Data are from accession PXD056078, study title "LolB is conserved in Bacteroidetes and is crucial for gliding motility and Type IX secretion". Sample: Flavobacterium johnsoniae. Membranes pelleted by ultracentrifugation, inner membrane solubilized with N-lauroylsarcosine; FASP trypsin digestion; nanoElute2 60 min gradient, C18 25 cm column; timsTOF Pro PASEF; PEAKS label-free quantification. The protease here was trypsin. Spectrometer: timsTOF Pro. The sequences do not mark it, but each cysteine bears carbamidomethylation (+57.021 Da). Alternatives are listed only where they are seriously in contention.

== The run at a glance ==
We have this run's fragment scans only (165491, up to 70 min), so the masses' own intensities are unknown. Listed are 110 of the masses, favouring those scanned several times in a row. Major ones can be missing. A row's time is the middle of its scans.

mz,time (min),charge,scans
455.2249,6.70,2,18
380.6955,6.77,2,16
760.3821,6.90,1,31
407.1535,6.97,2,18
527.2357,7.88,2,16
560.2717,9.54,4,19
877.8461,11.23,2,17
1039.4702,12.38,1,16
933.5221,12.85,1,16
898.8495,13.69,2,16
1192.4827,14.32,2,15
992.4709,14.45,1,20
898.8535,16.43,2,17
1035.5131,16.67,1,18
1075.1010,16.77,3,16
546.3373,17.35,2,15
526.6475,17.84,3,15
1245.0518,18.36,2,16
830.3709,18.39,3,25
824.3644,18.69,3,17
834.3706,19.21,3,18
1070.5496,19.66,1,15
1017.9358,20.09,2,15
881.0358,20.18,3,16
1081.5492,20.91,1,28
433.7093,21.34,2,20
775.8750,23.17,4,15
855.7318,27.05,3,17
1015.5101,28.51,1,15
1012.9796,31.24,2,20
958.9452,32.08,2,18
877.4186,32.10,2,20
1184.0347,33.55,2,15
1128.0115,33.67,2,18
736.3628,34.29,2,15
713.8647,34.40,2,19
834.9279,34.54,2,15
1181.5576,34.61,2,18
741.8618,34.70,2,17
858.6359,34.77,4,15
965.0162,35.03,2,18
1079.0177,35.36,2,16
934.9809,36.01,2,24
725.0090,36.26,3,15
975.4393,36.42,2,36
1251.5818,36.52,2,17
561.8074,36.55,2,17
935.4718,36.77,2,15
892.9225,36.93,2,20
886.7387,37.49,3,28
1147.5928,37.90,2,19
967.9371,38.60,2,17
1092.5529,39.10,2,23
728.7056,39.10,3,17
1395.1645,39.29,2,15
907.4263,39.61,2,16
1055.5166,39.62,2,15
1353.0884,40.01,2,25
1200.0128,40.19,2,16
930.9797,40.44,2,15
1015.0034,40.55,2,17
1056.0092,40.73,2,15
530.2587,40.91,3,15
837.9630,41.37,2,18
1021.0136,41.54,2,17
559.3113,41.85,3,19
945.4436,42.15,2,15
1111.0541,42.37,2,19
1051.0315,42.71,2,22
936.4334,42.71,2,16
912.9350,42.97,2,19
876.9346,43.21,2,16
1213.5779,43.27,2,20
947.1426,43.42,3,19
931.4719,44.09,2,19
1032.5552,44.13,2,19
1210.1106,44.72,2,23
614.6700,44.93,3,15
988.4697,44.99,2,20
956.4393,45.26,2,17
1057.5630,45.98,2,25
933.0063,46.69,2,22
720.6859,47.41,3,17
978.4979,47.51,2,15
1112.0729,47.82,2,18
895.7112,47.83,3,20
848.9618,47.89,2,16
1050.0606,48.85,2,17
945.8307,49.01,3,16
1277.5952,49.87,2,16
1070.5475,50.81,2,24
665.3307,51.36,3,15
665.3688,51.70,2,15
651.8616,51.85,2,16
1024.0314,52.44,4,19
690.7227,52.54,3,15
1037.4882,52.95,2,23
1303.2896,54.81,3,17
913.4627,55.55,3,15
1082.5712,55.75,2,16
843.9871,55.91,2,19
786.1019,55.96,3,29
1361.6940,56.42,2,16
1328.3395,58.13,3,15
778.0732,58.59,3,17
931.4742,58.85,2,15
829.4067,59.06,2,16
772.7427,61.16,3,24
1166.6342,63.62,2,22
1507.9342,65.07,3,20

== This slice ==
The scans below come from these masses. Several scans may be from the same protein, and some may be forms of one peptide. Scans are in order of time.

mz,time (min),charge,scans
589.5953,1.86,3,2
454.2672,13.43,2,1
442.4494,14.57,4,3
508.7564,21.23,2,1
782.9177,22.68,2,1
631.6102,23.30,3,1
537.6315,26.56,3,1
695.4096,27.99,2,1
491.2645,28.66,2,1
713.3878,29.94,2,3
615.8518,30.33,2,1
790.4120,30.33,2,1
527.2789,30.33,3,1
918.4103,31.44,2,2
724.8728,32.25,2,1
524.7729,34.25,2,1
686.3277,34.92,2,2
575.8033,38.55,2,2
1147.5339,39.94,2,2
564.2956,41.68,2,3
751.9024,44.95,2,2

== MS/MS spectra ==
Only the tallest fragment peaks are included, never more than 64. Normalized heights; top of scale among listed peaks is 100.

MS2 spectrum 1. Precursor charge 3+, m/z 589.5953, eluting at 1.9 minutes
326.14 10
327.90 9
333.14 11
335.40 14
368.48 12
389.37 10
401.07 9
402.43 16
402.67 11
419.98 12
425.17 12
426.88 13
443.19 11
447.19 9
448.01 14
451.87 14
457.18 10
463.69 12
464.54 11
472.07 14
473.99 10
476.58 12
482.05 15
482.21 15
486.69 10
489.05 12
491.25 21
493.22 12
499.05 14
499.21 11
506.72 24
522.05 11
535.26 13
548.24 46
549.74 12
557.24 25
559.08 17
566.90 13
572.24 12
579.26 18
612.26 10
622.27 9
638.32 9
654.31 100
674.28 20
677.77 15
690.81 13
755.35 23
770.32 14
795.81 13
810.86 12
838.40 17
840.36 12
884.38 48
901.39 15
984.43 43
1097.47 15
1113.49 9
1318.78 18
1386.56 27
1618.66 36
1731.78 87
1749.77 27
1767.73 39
Potential peptides:
- AYHHSSSNQTYAGESK	fairly high, 90%
Explained peaks:
m/z 333.14: b6-H2O^2
m/z 491.25: y5
m/z 506.72: b9^2
m/z 548.24: b10-H2O^2
m/z 557.24: b10^2
m/z 654.31: y6
m/z 674.28: b12^2
m/z 755.35: y7
m/z 770.32: b7
m/z 884.38: b8
m/z 1113.49: b10
m/z 1386.56: b13-H2O

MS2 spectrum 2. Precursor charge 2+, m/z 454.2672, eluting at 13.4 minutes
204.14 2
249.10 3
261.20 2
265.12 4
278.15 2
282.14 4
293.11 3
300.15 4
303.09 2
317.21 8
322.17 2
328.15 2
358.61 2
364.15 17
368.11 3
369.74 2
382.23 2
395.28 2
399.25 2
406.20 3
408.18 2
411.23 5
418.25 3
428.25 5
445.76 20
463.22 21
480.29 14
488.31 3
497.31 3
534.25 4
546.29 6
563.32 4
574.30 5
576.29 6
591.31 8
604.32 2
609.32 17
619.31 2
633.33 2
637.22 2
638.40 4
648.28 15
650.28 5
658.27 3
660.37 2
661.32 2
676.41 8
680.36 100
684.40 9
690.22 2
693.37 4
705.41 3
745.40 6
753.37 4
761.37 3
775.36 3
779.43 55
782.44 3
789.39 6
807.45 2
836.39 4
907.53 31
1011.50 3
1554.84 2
Potential peptides:
- KVAEYIGK	high, 99%
Explained peaks:
m/z 265.12: EY-CO internal
m/z 293.11: EY internal
m/z 300.15: VAE internal
m/z 317.21: y3
m/z 364.15: AEY internal
m/z 428.25: b4
m/z 445.76: precursor-NH3^2
m/z 463.22: VAEY internal
m/z 480.29: y4
m/z 574.30: b5-NH3
m/z 591.31: b5
m/z 609.32: y5
m/z 680.36: y6
m/z 779.43: y7
m/z 907.53: precursor

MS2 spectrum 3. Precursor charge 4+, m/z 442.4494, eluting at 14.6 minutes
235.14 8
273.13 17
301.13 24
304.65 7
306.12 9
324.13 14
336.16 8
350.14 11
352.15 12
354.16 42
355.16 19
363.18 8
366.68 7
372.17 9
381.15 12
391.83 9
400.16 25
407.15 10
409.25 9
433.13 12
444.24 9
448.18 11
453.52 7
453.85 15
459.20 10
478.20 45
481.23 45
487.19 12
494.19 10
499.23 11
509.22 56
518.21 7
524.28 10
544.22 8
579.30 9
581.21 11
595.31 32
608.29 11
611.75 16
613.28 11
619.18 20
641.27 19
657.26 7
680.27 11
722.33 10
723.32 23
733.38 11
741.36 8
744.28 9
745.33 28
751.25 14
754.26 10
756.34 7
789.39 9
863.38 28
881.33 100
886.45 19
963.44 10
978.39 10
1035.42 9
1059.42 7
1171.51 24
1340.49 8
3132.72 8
Potential peptides:
- AYHHSSSNQTYAGESK	fairly high, 90%
Explained peaks:
m/z 354.16: b3-H2O
m/z 372.17: b3
m/z 481.23: a4
m/z 499.23: y9^2
m/z 509.22: b4
m/z 1171.51: y11

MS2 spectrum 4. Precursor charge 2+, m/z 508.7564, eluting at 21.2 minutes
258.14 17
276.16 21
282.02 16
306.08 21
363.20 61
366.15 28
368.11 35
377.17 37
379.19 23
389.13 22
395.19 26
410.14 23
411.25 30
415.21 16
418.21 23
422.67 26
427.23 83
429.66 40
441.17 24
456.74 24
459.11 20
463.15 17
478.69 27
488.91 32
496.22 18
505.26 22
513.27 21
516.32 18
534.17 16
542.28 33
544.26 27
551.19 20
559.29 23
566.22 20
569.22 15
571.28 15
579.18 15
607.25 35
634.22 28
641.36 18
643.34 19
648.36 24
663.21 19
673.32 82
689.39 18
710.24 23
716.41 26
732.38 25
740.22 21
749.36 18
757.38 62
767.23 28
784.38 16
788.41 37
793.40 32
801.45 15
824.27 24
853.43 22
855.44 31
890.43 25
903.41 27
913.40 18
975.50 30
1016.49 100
Potential peptides:
- YPDVMVHR	low, 50%
- something unlisted	low, 50%
Explained peaks:
m/z 411.25: y3
m/z 418.21: y7-H2O^2
m/z 427.23: y7^2
m/z 542.28: y4
m/z 641.36: y5
m/z 853.43: y7

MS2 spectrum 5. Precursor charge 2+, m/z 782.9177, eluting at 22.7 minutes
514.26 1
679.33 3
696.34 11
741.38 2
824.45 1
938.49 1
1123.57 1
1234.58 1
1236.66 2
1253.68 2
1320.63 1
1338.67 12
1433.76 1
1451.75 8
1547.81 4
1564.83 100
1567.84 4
Potential peptides:
- ILSQNANKPFNYR	high, 99%
Explained peaks:
m/z 679.33: y5-NH3
m/z 696.34: y5
m/z 824.45: y6
m/z 938.49: y7
m/z 1123.57: y9
m/z 1338.67: y11
m/z 1451.75: y12
m/z 1564.83: precursor

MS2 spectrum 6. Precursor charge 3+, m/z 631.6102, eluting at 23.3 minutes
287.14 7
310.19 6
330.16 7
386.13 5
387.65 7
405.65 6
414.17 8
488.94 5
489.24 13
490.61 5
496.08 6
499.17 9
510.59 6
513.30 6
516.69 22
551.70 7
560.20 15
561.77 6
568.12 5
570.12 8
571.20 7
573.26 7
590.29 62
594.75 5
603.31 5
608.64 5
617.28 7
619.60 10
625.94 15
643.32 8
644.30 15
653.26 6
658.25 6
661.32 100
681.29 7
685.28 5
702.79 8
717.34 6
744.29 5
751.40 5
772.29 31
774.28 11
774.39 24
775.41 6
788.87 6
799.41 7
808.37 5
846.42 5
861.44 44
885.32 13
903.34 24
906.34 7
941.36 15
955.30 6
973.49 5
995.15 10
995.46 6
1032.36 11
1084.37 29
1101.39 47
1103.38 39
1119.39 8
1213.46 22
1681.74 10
Potential peptides:
- CLHCSNMESLATNAER	high, 99%
Explained peaks:
m/z 287.14: y2-NH3
m/z 489.24: y4
m/z 516.69: b8^2
m/z 551.70: b9-NH3^2
m/z 560.20: b9^2
m/z 573.26: y5-NH3
m/z 590.29: y5
m/z 625.94: precursor-NH3^3
m/z 643.32: y6-H2O
m/z 644.30: y6-NH3
m/z 658.25: b5
m/z 661.32: y6
m/z 702.79: b12^2
m/z 744.29: a6
m/z 772.29: b6
m/z 861.44: y8
m/z 885.32: b7-H2O
m/z 903.34: b7
m/z 1032.36: b8
m/z 1101.39: b9-H2O
m/z 1119.39: b9

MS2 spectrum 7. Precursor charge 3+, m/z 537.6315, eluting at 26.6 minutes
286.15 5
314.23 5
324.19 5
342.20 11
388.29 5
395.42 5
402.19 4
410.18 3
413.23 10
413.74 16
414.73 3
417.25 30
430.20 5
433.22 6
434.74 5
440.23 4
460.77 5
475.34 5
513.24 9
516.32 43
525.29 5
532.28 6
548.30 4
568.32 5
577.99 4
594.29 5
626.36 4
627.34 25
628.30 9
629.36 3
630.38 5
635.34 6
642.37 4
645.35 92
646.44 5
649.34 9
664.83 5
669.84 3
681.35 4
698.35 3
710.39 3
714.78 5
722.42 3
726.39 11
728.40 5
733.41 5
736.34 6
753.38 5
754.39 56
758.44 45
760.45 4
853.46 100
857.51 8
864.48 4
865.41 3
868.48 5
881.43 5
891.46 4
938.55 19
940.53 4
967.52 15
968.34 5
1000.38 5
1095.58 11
Potential peptides:
- GKRPEGEVIEVIER	high, 99%
Explained peaks:
m/z 286.15: y2-H2O
m/z 314.23: a3
m/z 342.20: EVI internal
m/z 417.25: y3
m/z 440.23: RPEG internal
m/z 516.32: y4
m/z 548.30: b10^2
m/z 568.32: b5
m/z 627.34: y5-H2O
m/z 635.34: y11^2
m/z 645.35: y5
m/z 710.39: b13-NH3^2
m/z 726.39: a7
m/z 754.39: b7
m/z 758.44: y6
m/z 853.46: b8
m/z 857.51: y7
m/z 1095.58: b10

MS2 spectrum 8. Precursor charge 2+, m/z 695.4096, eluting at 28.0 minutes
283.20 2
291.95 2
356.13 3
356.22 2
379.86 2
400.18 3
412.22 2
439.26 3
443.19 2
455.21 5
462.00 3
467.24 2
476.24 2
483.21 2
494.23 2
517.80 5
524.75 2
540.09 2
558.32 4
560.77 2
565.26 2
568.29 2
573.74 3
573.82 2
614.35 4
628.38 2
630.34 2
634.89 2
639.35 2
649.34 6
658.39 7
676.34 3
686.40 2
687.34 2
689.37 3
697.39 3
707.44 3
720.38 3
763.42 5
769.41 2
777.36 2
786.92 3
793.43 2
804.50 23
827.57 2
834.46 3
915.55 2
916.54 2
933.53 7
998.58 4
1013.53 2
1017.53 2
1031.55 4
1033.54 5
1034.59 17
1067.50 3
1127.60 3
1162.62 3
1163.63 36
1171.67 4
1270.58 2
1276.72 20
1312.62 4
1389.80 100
Potential peptides:
- IIETEPGKYLVK	high, 99%
Explained peaks:
m/z 356.22: b3
m/z 412.22: EPGK internal
m/z 439.26: b4-H2O
m/z 517.80: y9^2
m/z 568.29: b5-H2O
m/z 573.82: y10-NH3^2
m/z 630.34: y11-NH3^2
m/z 658.39: PGKYLV internal
m/z 686.40: precursor-H2O^2
m/z 707.44: y6
m/z 804.50: y7
m/z 915.55: y8-H2O
m/z 916.54: y8-H2O isotope
m/z 933.53: y8
m/z 1013.53: b9-H2O
m/z 1031.55: b9
m/z 1034.59: y9
m/z 1127.60: b10-NH3
m/z 1163.63: y10
m/z 1276.72: y11
m/z 1389.80: precursor

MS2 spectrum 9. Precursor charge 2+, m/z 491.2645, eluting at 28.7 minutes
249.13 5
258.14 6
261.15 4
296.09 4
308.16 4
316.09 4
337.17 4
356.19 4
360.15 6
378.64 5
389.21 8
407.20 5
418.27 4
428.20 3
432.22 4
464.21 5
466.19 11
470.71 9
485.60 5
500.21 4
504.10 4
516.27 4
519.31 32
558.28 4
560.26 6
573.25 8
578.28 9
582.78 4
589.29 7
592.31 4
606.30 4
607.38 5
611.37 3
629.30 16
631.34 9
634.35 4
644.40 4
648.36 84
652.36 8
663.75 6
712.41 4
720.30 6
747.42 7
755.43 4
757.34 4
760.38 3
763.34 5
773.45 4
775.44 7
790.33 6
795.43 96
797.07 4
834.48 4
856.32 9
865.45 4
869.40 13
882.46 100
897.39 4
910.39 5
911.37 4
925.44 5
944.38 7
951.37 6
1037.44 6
Potential peptides:
- VSFETLSAK	fairly high, 90%
Explained peaks:
m/z 389.21: y7-H2O^2
m/z 418.27: y4
m/z 519.31: y5
m/z 648.36: y6
m/z 795.43: y7
m/z 882.46: y8

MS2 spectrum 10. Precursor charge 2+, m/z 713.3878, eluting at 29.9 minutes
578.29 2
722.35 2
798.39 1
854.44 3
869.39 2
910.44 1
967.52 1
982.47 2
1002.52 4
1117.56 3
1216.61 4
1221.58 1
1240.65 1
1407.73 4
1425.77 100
Potential peptides:
- RPEGEVIEVIER	low, 60%
- something unlisted	low, 40%
Explained peaks:
m/z 578.29: y10-NH3^2
m/z 1425.77: precursor

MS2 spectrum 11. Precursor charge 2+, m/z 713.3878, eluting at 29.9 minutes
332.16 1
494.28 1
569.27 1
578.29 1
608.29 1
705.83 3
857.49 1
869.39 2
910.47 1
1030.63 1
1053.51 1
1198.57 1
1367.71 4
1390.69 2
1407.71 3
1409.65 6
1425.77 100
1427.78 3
Potential peptides:
- RPEGEVIEVIER	low, 60%
- something unlisted	low, 40%
Explained peaks:
m/z 569.27: b5
m/z 578.29: y10-NH3^2
m/z 910.47: b8
m/z 1425.77: precursor

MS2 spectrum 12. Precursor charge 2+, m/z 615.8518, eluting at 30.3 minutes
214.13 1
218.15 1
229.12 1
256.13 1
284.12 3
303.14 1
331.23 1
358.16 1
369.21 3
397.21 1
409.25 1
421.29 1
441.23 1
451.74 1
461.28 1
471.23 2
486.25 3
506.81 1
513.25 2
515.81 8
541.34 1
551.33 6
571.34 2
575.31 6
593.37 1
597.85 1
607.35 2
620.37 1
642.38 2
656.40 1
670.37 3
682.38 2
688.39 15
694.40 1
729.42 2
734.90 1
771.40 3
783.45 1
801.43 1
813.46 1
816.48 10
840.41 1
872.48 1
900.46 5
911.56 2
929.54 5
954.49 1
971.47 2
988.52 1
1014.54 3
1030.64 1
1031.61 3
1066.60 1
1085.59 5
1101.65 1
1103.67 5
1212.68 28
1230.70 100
Potential peptides:
- EATLKLDELAK	high, 99%
Explained peaks:
m/z 218.15: y2
m/z 284.12: b3-H2O
m/z 331.23: y3
m/z 358.16: LDE internal
m/z 397.21: b4-H2O
m/z 486.25: KLDE internal
m/z 506.81: y9-H2O^2
m/z 515.81: y9^2
m/z 551.33: y10^2
m/z 575.31: y5
m/z 656.40: b6
m/z 670.37: y6-H2O
m/z 688.39: y6
m/z 816.48: y7
m/z 872.48: a8
m/z 900.46: b8
m/z 911.56: y8-H2O
m/z 1101.65: y10
m/z 1230.70: precursor

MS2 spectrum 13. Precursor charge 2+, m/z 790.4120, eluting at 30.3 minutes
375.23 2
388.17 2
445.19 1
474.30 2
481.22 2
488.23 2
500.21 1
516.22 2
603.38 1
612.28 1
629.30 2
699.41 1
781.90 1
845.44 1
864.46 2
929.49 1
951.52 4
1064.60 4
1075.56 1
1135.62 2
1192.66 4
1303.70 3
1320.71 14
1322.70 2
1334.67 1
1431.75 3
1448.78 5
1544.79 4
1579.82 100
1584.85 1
Potential peptides:
- MQQGAISFDKVEVK	high, 99%
Explained peaks:
m/z 375.23: y3
m/z 388.17: b3
m/z 445.19: b4
m/z 474.30: y4
m/z 488.23: a5
m/z 516.22: b5
m/z 612.28: b6-NH3
m/z 629.30: b6
m/z 699.41: y6-H2O
m/z 781.90: precursor-NH3^2
m/z 951.52: y8
m/z 1064.60: y9
m/z 1135.62: y10
m/z 1192.66: y11
m/z 1303.70: y12-NH3
m/z 1320.71: y12
m/z 1334.67: b12
m/z 1431.75: y13-NH3
m/z 1448.78: y13
m/z 1579.82: precursor

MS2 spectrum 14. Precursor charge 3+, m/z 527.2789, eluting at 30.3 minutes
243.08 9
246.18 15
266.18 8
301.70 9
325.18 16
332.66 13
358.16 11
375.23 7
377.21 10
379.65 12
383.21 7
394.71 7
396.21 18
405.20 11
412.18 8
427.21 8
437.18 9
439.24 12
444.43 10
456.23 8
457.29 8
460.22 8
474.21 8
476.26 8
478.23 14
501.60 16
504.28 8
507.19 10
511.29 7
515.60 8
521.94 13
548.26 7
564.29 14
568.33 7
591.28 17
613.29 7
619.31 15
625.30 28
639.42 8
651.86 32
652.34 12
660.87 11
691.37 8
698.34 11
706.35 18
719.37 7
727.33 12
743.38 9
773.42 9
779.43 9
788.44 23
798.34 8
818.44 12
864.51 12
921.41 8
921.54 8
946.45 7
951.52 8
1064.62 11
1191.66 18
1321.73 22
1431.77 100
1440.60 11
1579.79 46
Same neutral mass as scan 13, in a different charge state and at about the same time. The peaks in common include scan 13's y3, y8 and y9.
Potential peptides:
- MQQGAISFDKVEVK	high, 99%
Explained peaks:
m/z 243.08: b2-NH3
m/z 246.18: y2
m/z 301.70: y5^2
m/z 375.23: y3
m/z 476.26: y8^2
m/z 568.33: y10^2
m/z 651.86: y12-H2O^2
m/z 652.34: y12-NH3^2
m/z 660.87: y12^2
m/z 698.34: b7-H2O
m/z 951.52: y8
m/z 1064.62: y9
m/z 1431.77: y13-NH3

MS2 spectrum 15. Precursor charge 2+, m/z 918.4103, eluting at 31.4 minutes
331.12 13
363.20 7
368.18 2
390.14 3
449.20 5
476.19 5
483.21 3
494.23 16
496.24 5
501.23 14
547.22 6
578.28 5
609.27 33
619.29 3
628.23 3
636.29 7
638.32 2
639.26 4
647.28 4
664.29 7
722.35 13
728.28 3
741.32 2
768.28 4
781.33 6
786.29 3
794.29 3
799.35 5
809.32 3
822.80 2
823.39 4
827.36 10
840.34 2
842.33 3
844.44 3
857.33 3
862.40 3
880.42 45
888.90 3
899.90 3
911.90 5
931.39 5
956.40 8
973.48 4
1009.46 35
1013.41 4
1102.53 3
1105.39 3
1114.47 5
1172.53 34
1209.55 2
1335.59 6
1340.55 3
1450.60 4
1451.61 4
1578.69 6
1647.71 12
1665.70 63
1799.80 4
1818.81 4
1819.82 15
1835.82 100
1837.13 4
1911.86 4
Potential peptides:
- AVSQDYYEGTIDMTSR	high, 99%
Explained peaks:
m/z 331.12: SQD internal
m/z 363.20: y3
m/z 494.23: y4
m/z 496.24: y9-H2O^2
m/z 501.23: b5
m/z 609.27: y5
m/z 647.28: b6-NH3
m/z 664.29: b6
m/z 722.35: y6
m/z 781.33: y13-NH3^2
m/z 823.39: y7
m/z 827.36: b7
m/z 862.40: y8-H2O
m/z 880.42: y8
m/z 956.40: b8
m/z 1009.46: y9
m/z 1013.41: b9
m/z 1114.47: b10
m/z 1172.53: y10
m/z 1209.55: b11-H2O
m/z 1335.59: y11
m/z 1450.60: y12
m/z 1451.61: y12 isotope
m/z 1578.69: y13
m/z 1647.71: y14-H2O
m/z 1665.70: y14

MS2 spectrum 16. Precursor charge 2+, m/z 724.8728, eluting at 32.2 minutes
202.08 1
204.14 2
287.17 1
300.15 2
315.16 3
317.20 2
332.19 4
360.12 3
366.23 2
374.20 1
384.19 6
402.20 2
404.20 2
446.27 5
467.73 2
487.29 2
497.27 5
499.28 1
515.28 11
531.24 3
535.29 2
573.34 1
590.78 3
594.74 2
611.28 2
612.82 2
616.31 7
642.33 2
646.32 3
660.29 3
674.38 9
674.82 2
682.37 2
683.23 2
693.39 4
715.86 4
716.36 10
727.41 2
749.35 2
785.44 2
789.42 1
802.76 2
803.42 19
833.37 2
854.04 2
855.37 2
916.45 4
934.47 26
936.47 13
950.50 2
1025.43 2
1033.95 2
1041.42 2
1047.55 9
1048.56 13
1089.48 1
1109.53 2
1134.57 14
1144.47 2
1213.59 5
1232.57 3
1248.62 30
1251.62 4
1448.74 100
Potential peptides:
- SLNSLMEEVNGKK	high, 99%
Explained peaks:
m/z 202.08: NS internal
m/z 287.17: a3
m/z 315.16: b3
m/z 374.20: a4
m/z 384.19: b4-H2O
m/z 402.20: b4
m/z 446.27: y4
m/z 467.73: y8^2
m/z 487.29: a5
m/z 497.27: b5-H2O
m/z 515.28: b5
m/z 616.31: y11-NH3^2
m/z 646.32: b6
m/z 674.38: y6
m/z 715.86: precursor-H2O^2
m/z 716.36: precursor-NH3^2
m/z 803.42: y7
m/z 916.45: y8-H2O
m/z 934.47: y8
m/z 1047.55: y9
m/z 1134.57: y10
m/z 1248.62: y11
m/z 1448.74: precursor

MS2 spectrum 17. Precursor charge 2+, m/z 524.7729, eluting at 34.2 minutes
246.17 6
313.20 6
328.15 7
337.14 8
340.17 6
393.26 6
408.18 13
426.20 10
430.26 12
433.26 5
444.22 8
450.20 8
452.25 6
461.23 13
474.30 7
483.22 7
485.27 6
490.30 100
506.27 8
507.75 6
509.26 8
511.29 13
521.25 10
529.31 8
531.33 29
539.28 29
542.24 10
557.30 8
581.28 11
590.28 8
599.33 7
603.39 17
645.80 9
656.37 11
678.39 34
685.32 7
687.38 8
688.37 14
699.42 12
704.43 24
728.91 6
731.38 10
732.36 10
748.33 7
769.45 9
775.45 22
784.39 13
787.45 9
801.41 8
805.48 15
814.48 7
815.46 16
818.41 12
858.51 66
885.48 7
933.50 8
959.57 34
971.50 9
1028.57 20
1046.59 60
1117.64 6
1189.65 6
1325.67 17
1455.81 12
Potential peptides:
- ADSPFGSVIR	fairly high, 85%
- something unlisted	very low, 15%
Explained peaks:
m/z 474.30: y4
m/z 531.33: y5
m/z 678.39: y6
m/z 775.45: y7

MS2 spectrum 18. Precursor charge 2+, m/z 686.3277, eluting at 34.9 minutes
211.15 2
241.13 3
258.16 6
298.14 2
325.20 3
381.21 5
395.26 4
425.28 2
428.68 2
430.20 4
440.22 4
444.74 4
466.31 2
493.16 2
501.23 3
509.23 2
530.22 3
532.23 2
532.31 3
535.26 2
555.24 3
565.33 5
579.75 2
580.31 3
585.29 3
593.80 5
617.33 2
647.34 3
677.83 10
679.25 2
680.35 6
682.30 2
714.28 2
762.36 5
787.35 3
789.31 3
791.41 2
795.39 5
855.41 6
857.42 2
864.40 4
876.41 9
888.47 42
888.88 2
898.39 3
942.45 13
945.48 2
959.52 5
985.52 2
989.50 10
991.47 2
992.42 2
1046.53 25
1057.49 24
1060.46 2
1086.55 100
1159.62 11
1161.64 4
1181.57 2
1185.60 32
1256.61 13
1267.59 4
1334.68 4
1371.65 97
Potential peptides:
- DAKDFDDALSFK	fairly high, 90%
Explained peaks:
m/z 298.14: b3-NH3
m/z 381.21: y3
m/z 430.20: b4
m/z 565.33: y5
m/z 680.35: y6
m/z 789.31: b7-H2O
m/z 795.39: y7
m/z 942.45: y8
m/z 1057.49: y9
m/z 1060.46: b10-H2O
m/z 1256.61: y11
m/z 1371.65: precursor
Likely co-fragmented peptide: VILSAPSEVDTIK, charge 2, m/z 686.39; its peaks: y7 791.41, y8 888.47, y10 1046.53, y11 1159.62

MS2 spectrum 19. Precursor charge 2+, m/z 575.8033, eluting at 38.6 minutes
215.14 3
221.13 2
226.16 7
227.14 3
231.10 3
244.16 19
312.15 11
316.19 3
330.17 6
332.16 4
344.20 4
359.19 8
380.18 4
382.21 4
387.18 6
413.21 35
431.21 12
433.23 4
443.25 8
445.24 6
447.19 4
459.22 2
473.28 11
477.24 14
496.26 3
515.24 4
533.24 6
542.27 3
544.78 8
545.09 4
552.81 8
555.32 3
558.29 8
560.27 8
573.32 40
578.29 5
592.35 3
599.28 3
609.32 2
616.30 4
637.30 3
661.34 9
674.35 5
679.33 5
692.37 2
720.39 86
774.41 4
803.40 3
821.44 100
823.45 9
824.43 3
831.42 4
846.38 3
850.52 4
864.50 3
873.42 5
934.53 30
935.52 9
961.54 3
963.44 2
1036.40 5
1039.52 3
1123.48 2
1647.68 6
Potential peptides:
- DTLTFTIDPK	high, 99%
Explained peaks:
m/z 215.14: TL internal
m/z 226.16: y2-H2O
m/z 227.14: y2-NH3
m/z 244.16: y2
m/z 312.15: b3-H2O
m/z 316.19: TLT internal
m/z 330.17: b3
m/z 359.19: y3
m/z 413.21: b4-H2O
m/z 431.21: b4
m/z 477.24: FTID internal
m/z 555.32: y5-H2O
m/z 560.27: b5-H2O
m/z 573.32: y5
m/z 578.29: b5
m/z 679.33: b6
m/z 720.39: y6
m/z 774.41: b7-H2O
m/z 821.44: y7
m/z 934.53: y8

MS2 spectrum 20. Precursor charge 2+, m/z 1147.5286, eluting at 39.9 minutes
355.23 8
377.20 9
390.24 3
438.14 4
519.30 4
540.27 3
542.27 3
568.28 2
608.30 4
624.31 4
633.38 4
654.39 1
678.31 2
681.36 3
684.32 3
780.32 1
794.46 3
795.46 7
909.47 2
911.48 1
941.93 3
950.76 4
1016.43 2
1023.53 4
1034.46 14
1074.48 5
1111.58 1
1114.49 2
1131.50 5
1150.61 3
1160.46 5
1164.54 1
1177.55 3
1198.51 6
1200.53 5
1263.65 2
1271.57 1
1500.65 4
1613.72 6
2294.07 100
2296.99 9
Potential peptides:
- LLQYYLDGGASVDEETYETK	fairly high, 90%
Explained peaks:
m/z 355.23: b3
m/z 377.20: y3
m/z 540.27: y4
m/z 568.28: LQYY internal
m/z 681.36: b5
m/z 909.47: b7
m/z 1023.53: b9
m/z 1034.46: y18^2
m/z 1164.54: b11-NH3
m/z 1200.53: y10
m/z 1271.57: y11
m/z 1500.65: y14
m/z 1613.72: y15
m/z 2294.07: precursor

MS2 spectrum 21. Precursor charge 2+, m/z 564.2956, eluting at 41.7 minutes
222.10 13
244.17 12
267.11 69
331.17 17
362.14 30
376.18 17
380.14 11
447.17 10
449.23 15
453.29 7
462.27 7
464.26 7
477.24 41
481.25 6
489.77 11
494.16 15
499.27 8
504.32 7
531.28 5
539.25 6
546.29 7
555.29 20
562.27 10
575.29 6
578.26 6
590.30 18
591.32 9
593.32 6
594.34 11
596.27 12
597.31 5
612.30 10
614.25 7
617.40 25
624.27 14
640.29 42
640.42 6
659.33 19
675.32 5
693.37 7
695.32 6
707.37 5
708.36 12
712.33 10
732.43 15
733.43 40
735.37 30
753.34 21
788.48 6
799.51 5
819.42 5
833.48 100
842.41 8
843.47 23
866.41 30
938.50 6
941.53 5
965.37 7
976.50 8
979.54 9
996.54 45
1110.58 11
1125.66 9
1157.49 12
Potential peptides:
- MYTDIFIPK	high, 99%
Explained peaks:
m/z 244.17: y2
m/z 267.11: a2
m/z 477.24: TDIF internal
m/z 489.77: y8-H2O^2
m/z 504.32: y4
m/z 555.29: precursor-H2O^2
m/z 617.40: y5
m/z 624.27: b5
m/z 732.43: y6
m/z 753.34: b6-H2O
m/z 833.48: y7
m/z 866.41: b7-H2O
m/z 996.54: y8

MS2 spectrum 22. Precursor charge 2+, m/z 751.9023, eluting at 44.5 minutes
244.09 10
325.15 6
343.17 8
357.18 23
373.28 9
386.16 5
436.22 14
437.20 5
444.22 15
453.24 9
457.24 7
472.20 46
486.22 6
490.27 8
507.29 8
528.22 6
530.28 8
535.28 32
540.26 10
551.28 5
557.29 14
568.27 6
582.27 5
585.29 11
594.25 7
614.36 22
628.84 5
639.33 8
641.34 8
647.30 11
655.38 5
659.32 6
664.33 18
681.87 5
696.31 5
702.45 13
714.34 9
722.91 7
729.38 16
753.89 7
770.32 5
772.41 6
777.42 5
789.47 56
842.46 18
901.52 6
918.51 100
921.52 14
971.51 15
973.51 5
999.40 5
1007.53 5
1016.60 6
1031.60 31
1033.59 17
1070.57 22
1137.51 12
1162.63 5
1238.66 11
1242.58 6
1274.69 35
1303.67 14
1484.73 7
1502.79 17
Potential peptides:
- DINELESESLLIK	high, 99%
Explained peaks:
m/z 325.15: b3-H2O
m/z 343.17: b3
m/z 357.18: INE internal
m/z 373.28: y3
m/z 472.20: b4
m/z 486.22: NELE internal
m/z 507.29: y9-H2O^2
m/z 557.29: a5
m/z 568.27: b5-NH3
m/z 585.29: b5
m/z 628.84: y11-H2O^2
m/z 696.31: b6-H2O
m/z 702.45: y6
m/z 714.34: b6
m/z 789.47: y7
m/z 918.51: y8
m/z 1031.60: y9
m/z 1274.69: y11
m/z 1502.79: precursor

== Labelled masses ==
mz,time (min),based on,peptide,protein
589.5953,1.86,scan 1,AYHHSSSNQTYAGESK,"Transcriptional regulator, DeoR family (A0A1M5S788)"
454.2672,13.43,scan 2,KVAEYIGK,rnr
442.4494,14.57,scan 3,AYHHSSSNQTYAGESK,"Transcriptional regulator, DeoR family (A0A1M5S788)"
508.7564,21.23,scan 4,YPDVMVHR (uncertain),"rnr, if the peptide is right"
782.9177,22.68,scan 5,ILSQNANKPFNYR,rnr
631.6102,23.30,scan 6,CLHCSNMESLATNAER,rnr
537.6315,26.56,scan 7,GKRPEGEVIEVIER,rnr
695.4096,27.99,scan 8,IIETEPGKYLVK,rnr
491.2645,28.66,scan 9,VSFETLSAK,"Transcriptional regulator, DeoR family (A0A1M5S788)"
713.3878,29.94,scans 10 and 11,RPEGEVIEVIER (uncertain),"rnr, if the peptide is right"
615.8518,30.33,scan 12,EATLKLDELAK,rnr
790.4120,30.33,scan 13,MQQGAISFDKVEVK,rnr
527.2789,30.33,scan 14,MQQGAISFDKVEVK,rnr
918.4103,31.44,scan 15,AVSQDYYEGTIDMTSR,rnr
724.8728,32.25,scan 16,SLNSLMEEVNGKK,rnr
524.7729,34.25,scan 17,ADSPFGSVIR,rnr
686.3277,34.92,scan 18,DAKDFDDALSFK,rnr
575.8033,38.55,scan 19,DTLTFTIDPK,rnr
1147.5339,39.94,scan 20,LLQYYLDGGASVDEETYETK,rnr
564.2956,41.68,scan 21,MYTDIFIPK,rnr
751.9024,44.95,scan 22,DINELESESLLIK,"Transcriptional regulator, DeoR family (A0A1M5S788)"

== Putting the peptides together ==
- Scans 1, 3, 9 and 22: 3 peptides of Transcriptional regulator, DeoR family (SAMN05444388_109146, A0A1M5S788). These scans cover residues 29-37, 48-60 and 69-84 of its 258 residues.
- Scans 2, 5, 6, 7, 8, 12, 13, 14, 15, 16, 17, 18, 19, 20 and 21: 14 peptides of Ribonuclease R (rnr, A0A1M5HMR3). These scans cover residues 22-34, 64-91, 131-144, 169-177, 200-209, 262-283, 413-423, 430-443, 477-484, 527-539 and 590-625 of its 726 residues. Scans 4, 10 and 11 may belong here too.